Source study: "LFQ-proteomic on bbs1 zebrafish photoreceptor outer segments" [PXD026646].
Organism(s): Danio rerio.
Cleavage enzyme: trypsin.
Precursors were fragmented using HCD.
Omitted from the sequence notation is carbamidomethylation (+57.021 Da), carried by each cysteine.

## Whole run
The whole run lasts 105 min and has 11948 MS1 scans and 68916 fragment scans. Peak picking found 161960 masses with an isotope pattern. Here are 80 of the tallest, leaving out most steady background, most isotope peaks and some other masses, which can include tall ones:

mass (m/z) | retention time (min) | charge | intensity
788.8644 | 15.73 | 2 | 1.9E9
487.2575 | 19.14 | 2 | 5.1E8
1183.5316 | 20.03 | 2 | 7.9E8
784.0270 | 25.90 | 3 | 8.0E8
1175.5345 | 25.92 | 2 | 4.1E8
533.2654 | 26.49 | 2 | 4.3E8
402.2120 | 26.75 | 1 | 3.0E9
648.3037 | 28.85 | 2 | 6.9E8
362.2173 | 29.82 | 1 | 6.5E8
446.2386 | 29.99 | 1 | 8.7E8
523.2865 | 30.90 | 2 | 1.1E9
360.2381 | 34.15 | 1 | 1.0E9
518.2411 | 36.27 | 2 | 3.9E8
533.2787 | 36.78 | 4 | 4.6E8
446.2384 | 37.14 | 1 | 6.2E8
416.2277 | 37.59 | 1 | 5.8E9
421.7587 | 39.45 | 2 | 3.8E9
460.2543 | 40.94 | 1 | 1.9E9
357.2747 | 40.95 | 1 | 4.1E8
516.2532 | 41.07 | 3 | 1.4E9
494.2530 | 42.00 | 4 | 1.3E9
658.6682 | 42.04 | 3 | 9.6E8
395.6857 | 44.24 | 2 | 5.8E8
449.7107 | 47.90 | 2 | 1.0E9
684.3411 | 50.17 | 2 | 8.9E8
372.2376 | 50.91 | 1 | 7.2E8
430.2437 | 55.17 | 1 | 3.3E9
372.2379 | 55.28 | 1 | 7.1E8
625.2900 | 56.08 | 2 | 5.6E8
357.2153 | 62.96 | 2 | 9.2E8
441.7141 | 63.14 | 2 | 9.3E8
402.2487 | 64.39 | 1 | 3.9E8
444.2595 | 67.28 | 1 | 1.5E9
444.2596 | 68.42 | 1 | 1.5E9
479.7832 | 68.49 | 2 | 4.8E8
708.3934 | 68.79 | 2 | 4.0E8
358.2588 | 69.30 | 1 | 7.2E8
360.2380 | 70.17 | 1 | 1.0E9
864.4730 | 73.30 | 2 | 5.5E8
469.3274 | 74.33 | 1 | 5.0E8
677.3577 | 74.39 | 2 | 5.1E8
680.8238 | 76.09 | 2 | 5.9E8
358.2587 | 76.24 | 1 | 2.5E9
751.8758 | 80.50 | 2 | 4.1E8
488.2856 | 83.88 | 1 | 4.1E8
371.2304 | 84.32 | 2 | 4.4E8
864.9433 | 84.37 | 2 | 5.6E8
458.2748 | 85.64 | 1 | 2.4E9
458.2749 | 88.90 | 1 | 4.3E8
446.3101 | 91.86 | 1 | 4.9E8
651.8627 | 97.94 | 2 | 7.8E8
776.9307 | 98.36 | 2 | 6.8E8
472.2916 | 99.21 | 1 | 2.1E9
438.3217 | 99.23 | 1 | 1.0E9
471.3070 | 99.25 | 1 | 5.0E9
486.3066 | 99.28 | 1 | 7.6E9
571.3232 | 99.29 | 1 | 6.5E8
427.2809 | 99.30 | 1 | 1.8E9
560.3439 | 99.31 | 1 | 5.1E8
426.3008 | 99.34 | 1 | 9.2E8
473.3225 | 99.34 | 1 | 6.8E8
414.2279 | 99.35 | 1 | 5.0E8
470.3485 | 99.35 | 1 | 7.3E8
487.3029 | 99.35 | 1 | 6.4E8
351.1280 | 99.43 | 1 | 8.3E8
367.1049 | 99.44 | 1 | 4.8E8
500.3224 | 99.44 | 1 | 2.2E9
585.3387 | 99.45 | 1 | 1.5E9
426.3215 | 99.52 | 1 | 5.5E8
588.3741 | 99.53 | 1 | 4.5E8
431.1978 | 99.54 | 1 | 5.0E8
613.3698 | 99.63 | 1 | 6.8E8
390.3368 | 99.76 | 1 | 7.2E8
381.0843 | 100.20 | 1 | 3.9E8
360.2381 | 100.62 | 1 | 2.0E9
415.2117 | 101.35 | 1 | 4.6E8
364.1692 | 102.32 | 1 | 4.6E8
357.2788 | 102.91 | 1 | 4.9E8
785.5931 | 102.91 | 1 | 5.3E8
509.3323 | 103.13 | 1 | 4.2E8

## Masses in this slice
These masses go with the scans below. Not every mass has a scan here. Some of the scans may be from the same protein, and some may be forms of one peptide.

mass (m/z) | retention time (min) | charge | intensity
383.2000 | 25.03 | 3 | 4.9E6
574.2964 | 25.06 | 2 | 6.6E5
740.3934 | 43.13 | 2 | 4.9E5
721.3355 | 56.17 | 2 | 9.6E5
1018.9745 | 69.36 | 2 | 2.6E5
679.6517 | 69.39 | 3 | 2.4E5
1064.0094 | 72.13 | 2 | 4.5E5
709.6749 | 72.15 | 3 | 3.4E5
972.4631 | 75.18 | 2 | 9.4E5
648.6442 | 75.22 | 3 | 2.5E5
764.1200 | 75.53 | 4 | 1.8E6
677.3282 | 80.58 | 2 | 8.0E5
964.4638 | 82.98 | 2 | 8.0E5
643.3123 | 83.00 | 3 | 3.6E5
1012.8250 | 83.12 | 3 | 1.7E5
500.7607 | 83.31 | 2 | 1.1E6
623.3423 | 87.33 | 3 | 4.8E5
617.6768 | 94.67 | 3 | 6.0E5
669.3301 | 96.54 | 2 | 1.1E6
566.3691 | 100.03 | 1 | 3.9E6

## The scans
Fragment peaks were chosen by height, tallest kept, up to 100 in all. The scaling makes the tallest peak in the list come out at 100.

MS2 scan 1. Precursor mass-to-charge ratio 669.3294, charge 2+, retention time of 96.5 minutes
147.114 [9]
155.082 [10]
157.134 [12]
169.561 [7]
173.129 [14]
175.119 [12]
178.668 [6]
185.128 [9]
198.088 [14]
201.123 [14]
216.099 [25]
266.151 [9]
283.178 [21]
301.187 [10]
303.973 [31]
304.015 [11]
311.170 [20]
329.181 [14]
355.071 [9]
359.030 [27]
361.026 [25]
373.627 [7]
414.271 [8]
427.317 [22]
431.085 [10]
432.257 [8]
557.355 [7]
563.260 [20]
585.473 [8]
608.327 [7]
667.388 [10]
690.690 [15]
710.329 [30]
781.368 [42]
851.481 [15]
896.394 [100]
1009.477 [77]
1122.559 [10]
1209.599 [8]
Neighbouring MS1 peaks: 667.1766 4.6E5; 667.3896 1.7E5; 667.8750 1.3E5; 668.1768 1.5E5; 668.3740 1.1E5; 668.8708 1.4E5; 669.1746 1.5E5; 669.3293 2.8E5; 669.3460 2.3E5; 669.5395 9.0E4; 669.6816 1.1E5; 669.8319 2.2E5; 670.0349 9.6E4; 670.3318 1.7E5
Peak identities: 175.119 (y1 +R); 563.260 (y4 +EQM); 710.329 (y5 +F); 781.368 (y6 +A); 896.394 (y7 +D); 1009.477 (y8 +L); 1122.559 (y9 +L); 1209.599 (y10 +S); 216.099 (b3 +GAS); 329.181 (b4 +L); 198.088 (b3-H2O); 311.170 (b4-H2O); 301.187 (a4); 173.129 (SL-CO internal); 201.123 (SL internal)
Suggested sequence: GASLLDAFEQMR (0.99)

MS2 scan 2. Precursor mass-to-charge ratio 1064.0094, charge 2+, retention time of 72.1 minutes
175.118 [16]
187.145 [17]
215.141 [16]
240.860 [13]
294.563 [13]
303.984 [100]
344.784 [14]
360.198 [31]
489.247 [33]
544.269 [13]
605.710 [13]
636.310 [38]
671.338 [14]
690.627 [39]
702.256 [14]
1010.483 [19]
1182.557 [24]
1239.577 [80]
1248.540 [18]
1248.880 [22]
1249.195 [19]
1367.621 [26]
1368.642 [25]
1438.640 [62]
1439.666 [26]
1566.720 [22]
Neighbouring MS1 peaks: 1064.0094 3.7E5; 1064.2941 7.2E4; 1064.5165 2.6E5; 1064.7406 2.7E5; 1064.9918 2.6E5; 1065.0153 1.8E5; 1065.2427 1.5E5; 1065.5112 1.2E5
Peak identities: 175.118 (y1 +R); 360.198 (y3 +GQ); 489.247 (y4 +E); 636.310 (y5 +F); 1182.557 (y10); 1239.577 (y11 +G); 1367.621 (y12 +Q); 1566.720 (y14 +QA); 215.141 (b2 +TI); 671.338 (b7-H2O); 187.145 (a2)
Suggested sequence: TISASTQAQGGDFNLFEGQR (0.90)

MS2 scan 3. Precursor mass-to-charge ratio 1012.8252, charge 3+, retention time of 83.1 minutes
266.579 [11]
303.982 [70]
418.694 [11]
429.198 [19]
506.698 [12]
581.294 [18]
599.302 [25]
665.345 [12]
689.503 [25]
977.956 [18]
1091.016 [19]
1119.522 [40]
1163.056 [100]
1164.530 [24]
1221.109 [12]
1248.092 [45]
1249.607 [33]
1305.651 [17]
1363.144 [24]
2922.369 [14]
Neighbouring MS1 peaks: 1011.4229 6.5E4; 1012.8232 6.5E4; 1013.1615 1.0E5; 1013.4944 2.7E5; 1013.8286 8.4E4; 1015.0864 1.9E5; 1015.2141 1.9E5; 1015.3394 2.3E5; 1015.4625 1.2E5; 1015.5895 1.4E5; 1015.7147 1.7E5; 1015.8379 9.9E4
Peak identities: 977.956 (y17^2); 1091.016 (y19^2 +PE); 1119.522 (y20^2 +G); 1248.092 (y23^2 +GIS); 429.198 (b4); 599.302 (b6 +LG); 1363.144 (b26^2); 581.294 (b6-H2O)
Suggested sequence: EALDLGISGPEGMEISRPEELEAEATHR (0.90)

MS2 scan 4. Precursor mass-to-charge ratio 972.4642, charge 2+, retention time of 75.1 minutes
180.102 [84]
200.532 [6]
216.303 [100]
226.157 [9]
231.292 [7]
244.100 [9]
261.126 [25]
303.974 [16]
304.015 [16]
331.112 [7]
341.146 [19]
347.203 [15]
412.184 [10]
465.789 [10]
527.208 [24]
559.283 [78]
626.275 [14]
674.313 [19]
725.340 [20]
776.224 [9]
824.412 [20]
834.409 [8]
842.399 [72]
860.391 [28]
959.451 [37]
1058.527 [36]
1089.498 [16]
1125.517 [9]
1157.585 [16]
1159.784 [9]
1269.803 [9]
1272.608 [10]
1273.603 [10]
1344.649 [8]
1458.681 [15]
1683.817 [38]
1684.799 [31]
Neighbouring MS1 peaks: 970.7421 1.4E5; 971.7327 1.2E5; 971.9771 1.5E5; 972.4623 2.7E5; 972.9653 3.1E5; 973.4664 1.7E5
Peak identities: 347.203 (y3 +ATR); 559.283 (y5 +PD); 674.313 (y6 +D); 860.391 (y7 +W); 959.451 (y8 +V); 1058.527 (y9 +V); 1157.585 (y10 +V); 1272.608 (y11 +D); 1458.681 (y13 +DA); 1683.817 (y16 +PGA); 842.399 (y16^2); 261.126 (b2 +IM(+15.99)); 341.146 (PGAD internal); 412.184 (PGADA internal); 527.208 (PGADAD internal); 1273.603 (y11 M+1)
Suggested sequence: IM(+15.99)PGADADVVVWDPDATR (0.99)

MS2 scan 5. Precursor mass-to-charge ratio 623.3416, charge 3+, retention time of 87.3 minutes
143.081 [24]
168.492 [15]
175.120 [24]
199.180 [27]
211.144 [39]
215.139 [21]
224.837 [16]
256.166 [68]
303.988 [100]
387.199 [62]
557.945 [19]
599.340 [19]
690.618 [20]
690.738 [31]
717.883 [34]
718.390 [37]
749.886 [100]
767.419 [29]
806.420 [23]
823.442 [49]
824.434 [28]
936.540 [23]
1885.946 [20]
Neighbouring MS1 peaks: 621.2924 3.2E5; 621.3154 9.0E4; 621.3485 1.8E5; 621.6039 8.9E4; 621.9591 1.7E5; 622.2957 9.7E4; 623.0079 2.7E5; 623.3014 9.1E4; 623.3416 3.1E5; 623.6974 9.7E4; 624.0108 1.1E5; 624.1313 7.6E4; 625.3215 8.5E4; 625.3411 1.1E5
Peak identities: 175.120 (y1 +R); 387.199 (y3 +PD); 823.442 (y7); 749.886 (y14^2); 806.420 (y15^2 +L); 143.081 (b2 +AA); 256.166 (b3 +L); 717.883 (y14-CH4SO^2); 211.144 (LP internal); 718.390 (y14-CH4SO^2 M+1)
Suggested sequence: AALLGGSTM(+15.99)LISHVLPDR with an M+1 precursor (0.90)

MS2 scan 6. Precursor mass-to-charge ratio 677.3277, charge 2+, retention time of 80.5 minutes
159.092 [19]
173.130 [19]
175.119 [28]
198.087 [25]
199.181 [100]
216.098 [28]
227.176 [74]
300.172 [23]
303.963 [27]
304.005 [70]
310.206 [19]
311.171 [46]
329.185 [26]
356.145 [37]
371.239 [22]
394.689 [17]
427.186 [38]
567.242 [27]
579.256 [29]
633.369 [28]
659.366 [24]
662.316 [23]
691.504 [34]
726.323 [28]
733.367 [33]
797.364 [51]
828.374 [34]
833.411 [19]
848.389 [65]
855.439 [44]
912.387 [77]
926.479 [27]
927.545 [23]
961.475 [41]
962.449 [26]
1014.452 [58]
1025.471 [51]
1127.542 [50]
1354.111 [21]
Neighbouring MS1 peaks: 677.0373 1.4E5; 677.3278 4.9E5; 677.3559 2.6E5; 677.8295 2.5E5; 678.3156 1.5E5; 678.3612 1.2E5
Compared with scan 1, the neutral mass is about 16.00 Da heavier. Shared peaks include that scan's b3, b4 and y1. Moved by the same mass: that scan's y4 to 579.256, y5 to 726.323, y6 to 797.364, y7 to 912.387, y8 to 1025.471.
Peak identities: 175.119 (y1 +R); 579.256 (y4 +EQM(+15.99)); 726.323 (y5 +F); 797.364 (y6 +A); 912.387 (y7 +D); 1025.471 (y8 +L); 216.098 (b3 +GAS); 329.185 (b4 +L); 733.367 (y6-CH4SO); 848.389 (y7-CH4SO); 961.475 (y8-CH4SO); 198.087 (b3-H2O); 311.171 (b4-H2O)
Suggested sequence: GASLLDAFEQM(+15.99)R (0.99)

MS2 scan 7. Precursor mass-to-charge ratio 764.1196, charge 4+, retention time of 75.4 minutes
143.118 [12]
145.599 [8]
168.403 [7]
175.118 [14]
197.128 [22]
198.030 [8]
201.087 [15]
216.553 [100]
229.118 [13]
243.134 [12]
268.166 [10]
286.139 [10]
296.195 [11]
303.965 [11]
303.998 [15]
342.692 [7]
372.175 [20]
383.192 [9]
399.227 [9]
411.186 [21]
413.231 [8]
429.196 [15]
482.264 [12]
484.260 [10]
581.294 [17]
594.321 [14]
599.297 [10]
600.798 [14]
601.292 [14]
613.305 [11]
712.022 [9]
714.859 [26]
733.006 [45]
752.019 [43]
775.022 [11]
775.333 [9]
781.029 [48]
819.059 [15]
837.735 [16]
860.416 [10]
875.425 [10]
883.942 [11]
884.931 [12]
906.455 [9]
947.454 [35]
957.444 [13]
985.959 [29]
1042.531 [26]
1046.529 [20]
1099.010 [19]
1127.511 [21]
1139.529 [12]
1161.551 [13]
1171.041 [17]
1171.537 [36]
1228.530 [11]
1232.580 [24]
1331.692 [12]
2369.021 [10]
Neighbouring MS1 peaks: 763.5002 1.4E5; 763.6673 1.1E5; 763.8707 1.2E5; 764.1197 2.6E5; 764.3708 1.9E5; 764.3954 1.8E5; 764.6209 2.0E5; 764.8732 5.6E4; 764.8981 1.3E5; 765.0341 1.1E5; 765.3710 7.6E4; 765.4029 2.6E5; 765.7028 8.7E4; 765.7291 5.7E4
Peak identities: 175.118 (y1 +R); 413.231 (y3 +TH); 484.260 (y4 +A); 613.305 (y5 +E); 883.942 (y15^2); 957.444 (y16^2 +M(+15.99)); 985.959 (y17^2 +G); 1099.010 (y19^2 +PE); 733.006 (y19^3); 1127.511 (y20^2 +G); 752.019 (y20^3); 1171.041 (y21^2 +S); 781.029 (y21^3); 837.735 (y23^3 +GI); 875.425 (y24^3 +L); 201.087 (b2 +EA); 429.196 (b4 +LD); 599.297 (b6 +LG); 411.186 (b4-H2O); 581.294 (b6-H2O); 286.139 (DLG internal); 372.175 (EEL internal); 1171.537 (y21^2 M+1)
Suggested sequence: EALDLGISGPEGM(+15.99)EISRPEELEAEATHR with an M+1 precursor (0.99)

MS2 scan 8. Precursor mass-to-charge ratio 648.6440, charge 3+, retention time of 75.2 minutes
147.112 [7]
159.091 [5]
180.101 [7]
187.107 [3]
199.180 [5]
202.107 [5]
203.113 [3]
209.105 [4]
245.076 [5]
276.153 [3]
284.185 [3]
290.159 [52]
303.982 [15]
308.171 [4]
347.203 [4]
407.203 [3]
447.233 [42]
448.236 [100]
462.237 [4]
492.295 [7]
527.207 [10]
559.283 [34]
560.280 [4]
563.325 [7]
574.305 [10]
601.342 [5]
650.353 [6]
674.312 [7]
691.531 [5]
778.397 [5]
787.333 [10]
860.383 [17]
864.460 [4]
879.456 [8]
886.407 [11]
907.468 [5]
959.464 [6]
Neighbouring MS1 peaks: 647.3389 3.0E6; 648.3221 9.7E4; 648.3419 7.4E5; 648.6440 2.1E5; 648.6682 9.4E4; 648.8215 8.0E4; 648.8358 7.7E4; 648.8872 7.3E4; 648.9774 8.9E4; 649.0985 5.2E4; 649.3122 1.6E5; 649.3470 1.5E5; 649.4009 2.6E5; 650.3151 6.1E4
Same neutral mass as scan 4, at another charge and at about the same time. Shared peaks include scan 4's y3, y5, y6, y7 and y8.
Peak identities: 347.203 (y3 +ATR); 462.237 (y4 +D); 559.283 (y5 +P); 674.312 (y6 +D); 860.383 (y7 +W); 959.464 (y8 +V); 787.333 (b8); 886.407 (b9 +V); 159.091 (imm W)
Suggested sequence: IM(+15.99)PGADADVVVWDPDATR (0.90)

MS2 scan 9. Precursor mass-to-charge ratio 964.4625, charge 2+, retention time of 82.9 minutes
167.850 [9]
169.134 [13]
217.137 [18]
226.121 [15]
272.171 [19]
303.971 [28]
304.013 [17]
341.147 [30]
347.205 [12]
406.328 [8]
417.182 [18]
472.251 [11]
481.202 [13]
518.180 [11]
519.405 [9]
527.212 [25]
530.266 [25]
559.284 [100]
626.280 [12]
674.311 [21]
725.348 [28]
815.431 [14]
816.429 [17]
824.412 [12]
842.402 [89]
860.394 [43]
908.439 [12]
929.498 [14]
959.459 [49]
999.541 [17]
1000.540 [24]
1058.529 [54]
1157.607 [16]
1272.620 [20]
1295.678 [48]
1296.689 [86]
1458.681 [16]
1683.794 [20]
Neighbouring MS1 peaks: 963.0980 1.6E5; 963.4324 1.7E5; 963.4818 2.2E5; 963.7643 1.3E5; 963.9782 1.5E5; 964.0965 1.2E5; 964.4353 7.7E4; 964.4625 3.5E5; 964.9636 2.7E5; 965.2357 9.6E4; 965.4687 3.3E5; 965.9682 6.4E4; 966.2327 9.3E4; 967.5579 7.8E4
Compared with scan 8, the neutral mass is about 16.00 Da lighter. Shared peaks include that scan's y3, y5, y6, y7 and y8.
Peak identities: 347.205 (y3 +ATR); 559.284 (y5 +PD); 674.311 (y6 +D); 860.394 (y7 +W); 959.459 (y8 +V); 1058.529 (y9 +V); 1157.607 (y10 +V); 1272.620 (y11 +D); 1458.681 (y13 +DA); 1683.794 (y16 +PGA); 842.402 (y16^2); 217.137 (a2); 226.121 (PGA internal); 341.147 (PGAD internal); 527.212 (PGADAD internal)
Suggested sequence: IMPGADADVVVWDPDATR (0.99)

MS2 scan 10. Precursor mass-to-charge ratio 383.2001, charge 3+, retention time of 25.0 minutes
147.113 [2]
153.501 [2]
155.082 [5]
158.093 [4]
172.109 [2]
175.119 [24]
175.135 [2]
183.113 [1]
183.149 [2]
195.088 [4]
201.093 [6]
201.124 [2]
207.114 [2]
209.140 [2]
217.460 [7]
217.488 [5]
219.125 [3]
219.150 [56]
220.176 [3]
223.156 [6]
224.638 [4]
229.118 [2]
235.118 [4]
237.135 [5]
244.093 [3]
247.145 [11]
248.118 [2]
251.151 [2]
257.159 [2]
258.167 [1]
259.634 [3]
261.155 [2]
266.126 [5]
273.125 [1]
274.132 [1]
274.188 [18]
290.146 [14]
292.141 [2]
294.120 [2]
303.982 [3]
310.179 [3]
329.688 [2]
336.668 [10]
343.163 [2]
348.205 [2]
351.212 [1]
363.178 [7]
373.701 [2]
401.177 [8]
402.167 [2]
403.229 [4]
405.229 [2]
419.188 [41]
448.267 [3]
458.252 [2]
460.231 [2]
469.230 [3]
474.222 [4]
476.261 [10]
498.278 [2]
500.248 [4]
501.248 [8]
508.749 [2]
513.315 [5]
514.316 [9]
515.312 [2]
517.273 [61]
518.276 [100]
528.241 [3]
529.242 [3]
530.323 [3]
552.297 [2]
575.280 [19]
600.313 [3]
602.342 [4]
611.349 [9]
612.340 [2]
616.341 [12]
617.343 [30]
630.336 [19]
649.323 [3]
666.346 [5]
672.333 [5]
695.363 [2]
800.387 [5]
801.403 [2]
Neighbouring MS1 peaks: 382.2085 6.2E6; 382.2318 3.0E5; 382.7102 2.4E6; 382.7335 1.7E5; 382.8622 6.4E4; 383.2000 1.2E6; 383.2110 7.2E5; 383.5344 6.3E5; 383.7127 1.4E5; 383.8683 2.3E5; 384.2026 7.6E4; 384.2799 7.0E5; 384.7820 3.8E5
Peak identities: 175.119 (y1 +R); 290.146 (y2 +D); 419.188 (y3 +E); 259.634 (y4^2 +V); 575.280 (y5 +G); 672.333 (y6 +P); 336.668 (y6^2); 800.387 (y8 +GA); 469.230 (y9^2 +H); 348.205 (b3 +IPH); 405.229 (b4 +G); 476.261 (b5 +A); 630.336 (b7 +PG); 158.093 (y1-NH3); 401.177 (y3-H2O); 402.167 (y3-NH3); 201.093 (y3-H2O^2); 500.248 (y4-H2O); 363.178 (y7-H2O^2); 460.231 (y9-H2O^2); 508.749 (y10-H2O^2); 458.252 (b5-H2O); 183.149 (a2); 448.267 (a5); 602.342 (a7); 266.126 (HGA internal); 292.141 (PHG internal)
Suggested sequence: IPHGAPGVEDR (0.99)

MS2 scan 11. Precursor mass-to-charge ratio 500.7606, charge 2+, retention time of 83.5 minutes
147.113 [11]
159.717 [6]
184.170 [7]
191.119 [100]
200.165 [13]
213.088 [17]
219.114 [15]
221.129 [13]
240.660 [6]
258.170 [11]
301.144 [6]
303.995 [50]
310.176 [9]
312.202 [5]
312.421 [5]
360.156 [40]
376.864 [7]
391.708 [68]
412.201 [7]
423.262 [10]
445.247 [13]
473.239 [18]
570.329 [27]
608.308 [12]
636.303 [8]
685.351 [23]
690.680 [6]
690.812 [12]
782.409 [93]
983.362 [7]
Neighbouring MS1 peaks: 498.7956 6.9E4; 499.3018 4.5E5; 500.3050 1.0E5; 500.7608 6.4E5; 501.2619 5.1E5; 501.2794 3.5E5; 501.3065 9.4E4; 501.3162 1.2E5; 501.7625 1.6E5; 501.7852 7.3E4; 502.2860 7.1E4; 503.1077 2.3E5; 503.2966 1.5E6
Peak identities: 147.113 (y1 +K); 310.176 (y2 +Y); 423.262 (y3 +L); 570.329 (y4 +F); 685.351 (y5 +D); 782.409 (y6 +P); 391.708 (y6^2); 219.114 (b2 +AF); 191.119 (a2); 213.088 (PD internal); 360.156 (FPD internal); 473.239 (PDFL internal); 636.303 (PDFLY internal)
Suggested sequence: AFPDFLYK (0.99)

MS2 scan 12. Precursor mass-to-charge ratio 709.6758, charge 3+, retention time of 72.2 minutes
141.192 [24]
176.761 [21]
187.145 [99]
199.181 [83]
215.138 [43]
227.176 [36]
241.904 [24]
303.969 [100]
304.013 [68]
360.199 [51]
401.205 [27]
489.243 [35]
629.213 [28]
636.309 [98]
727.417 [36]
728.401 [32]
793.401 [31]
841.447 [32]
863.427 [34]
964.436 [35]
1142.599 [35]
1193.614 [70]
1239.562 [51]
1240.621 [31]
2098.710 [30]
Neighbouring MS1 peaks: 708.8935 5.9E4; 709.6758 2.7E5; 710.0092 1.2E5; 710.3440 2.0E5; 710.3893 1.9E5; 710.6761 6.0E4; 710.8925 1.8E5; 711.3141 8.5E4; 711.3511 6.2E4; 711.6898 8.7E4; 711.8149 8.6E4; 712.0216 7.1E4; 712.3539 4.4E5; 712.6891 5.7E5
Same neutral mass as scan 2, at another charge and at about the same time. The peaks in common include that scan's b2, y3, y4, y5 and y11.
Peak identities: 360.199 (y3 +GQR); 489.243 (y4 +E); 636.309 (y5 +F); 863.427 (y7 +NL); 1239.562 (y11); 215.138 (b2 +TI); 187.145 (a2)
Suggested sequence: TISASTQAQGGDFNLFEGQR (0.90)

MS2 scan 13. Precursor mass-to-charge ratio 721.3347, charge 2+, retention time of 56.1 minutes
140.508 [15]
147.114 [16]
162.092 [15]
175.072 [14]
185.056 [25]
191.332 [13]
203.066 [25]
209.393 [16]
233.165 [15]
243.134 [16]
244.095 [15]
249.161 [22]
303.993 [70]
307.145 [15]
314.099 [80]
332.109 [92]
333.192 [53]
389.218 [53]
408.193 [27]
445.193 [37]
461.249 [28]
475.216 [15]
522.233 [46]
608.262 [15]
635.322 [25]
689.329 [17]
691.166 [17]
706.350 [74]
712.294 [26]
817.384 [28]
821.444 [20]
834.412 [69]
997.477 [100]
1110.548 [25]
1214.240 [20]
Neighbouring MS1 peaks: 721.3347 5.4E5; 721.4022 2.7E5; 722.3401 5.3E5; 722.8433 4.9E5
Peak identities: 147.114 (y1 +K); 307.145 (y2 +C); 408.193 (y3 +T); 522.233 (y4 +N); 635.322 (y5 +L); 706.350 (y6 +A); 834.412 (y7 +Q); 997.477 (y8 +Y); 1110.548 (y9 +L); 203.066 (b2 +DS); 332.109 (b3 +E); 445.193 (b4 +L); 608.262 (b5 +Y); 689.329 (y6-NH3); 817.384 (y7-NH3); 185.056 (b2-H2O); 314.099 (b3-H2O); 175.072 (a2); 243.134 (EL internal)
Suggested sequence: DSELYQALNTCK (0.99)

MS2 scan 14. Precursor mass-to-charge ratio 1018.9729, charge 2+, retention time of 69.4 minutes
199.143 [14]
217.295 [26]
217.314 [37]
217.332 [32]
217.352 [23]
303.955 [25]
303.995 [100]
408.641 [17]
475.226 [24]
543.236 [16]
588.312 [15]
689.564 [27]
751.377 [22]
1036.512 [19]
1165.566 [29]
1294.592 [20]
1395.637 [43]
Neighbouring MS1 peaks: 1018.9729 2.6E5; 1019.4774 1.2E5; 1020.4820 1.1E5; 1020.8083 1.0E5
Peak identities: 475.226 (y4); 588.312 (y5 +L); 751.377 (y6 +Y); 1036.512 (y9 +ADV); 1165.566 (y10 +E); 1294.592 (y11 +E); 1395.637 (y12 +T); 199.143 (b2 +VV); 543.236 (b5 +NDD)
Suggested sequence: VVNDDVTEEADVYLENGR (0.99)

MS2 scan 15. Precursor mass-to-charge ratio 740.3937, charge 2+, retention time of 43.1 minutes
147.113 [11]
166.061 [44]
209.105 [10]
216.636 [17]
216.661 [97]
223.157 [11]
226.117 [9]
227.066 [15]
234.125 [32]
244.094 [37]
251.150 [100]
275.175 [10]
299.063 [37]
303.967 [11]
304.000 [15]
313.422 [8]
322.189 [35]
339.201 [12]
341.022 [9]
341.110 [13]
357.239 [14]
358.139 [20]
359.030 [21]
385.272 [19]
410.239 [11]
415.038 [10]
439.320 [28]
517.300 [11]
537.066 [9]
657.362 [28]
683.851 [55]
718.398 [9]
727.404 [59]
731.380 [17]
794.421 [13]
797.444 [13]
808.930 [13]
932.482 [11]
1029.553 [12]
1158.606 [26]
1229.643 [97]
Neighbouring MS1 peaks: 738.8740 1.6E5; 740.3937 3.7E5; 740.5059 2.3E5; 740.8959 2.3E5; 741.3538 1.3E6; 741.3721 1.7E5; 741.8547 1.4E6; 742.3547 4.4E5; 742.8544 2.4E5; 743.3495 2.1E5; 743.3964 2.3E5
Peak identities: 147.113 (y1 +K); 275.175 (y3 +GA); 517.300 (y5 +LE); 1029.553 (y10); 1158.606 (y11 +E); 1229.643 (y12 +A); 683.851 (y13^2 +H); 251.150 (b2 +IH); 322.189 (b3 +A); 223.157 (a2)
Suggested sequence: IHAENGELVLEGAK (0.99)

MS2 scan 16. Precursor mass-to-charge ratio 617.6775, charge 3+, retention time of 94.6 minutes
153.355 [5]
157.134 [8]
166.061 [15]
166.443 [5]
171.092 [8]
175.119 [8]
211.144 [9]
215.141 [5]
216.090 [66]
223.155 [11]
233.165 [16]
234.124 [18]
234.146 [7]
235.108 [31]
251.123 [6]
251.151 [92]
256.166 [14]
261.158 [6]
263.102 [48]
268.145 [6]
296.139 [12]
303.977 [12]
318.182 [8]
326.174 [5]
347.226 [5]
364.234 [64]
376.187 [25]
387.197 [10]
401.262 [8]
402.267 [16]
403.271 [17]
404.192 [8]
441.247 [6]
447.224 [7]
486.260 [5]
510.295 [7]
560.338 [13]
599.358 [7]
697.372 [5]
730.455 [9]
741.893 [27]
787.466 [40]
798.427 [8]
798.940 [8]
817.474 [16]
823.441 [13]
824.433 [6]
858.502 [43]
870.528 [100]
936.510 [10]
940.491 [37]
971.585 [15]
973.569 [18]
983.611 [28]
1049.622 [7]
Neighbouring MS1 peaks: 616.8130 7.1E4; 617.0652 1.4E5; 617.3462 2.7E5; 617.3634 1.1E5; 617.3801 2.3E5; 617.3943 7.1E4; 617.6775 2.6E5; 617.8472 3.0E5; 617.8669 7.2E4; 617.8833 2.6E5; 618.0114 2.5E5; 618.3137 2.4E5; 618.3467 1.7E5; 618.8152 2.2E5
Peak identities: 175.119 (y1 +R); 387.197 (y3 +PD); 599.358 (y5 +VL); 823.441 (y7 +SH); 936.510 (y8 +I); 1049.622 (y9 +L); 741.893 (y14^2); 798.427 (y15^2 +L); 256.166 (b3 +AAL)
Suggested sequence: AALLGGSTMLISHVLPDR (0.90)
Probably mixed in: DFLAGGIAAAISK [z=2] - 234.146 (y2); 263.102 (b2); 347.226 (y3); 376.187 (b3); 447.224 (b4); 560.338 (y6); 787.466 (y9); 858.502 (y10); 971.585 (y11)

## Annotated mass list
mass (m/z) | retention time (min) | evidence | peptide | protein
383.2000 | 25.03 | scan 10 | IPHGAPGVEDR | dpysl5b
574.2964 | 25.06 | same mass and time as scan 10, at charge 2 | IPHGAPGVEDR | dpysl5b
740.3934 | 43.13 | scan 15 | IHAENGELVLEGAK | dpysl5b
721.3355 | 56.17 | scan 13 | DSELYQALNTCK | dpysl5b
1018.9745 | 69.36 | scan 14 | VVNDDVTEEADVYLENGR | dpysl5b
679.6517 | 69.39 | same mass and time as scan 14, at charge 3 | VVNDDVTEEADVYLENGR | dpysl5b
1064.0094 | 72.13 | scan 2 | TISASTQAQGGDFNLFEGQR | dpysl5b
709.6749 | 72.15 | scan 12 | TISASTQAQGGDFNLFEGQR | dpysl5b
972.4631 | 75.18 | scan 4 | IM(+15.99)PGADADVVVWDPDATR | dpysl5b
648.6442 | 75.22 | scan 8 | IM(+15.99)PGADADVVVWDPDATR | dpysl5b
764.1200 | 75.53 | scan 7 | EALDLGISGPEGM(+15.99)EISRPEELEAEATHR with an M+1 precursor | dpysl5b
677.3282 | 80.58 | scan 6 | GASLLDAFEQM(+15.99)R | dpysl5b
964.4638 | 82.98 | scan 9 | IMPGADADVVVWDPDATR | dpysl5b
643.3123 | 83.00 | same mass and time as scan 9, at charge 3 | IMPGADADVVVWDPDATR | dpysl5b
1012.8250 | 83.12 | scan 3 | EALDLGISGPEGMEISRPEELEAEATHR | dpysl5b
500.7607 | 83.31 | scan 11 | AFPDFLYK | dpysl5b
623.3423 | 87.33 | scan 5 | AALLGGSTM(+15.99)LISHVLPDR with an M+1 precursor | dpysl5b
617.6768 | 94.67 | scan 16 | AALLGGSTMLISHVLPDR | dpysl5b
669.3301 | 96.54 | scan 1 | GASLLDAFEQMR | dpysl5b
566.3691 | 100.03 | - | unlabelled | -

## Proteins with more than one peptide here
- Scans 1, 2, 3, 4, 5, 6, 7, 8, 9, 10, 11, 12, 13, 14, 15 and 16: 10 peptides of Collapsin response mediator protein 5.2 (dpysl5b, Q52PJ8). These scans cover residues 18-35, 89-118, 172-183, 191-232, 345-355, 395-432 and 467-474 of its 568 residues.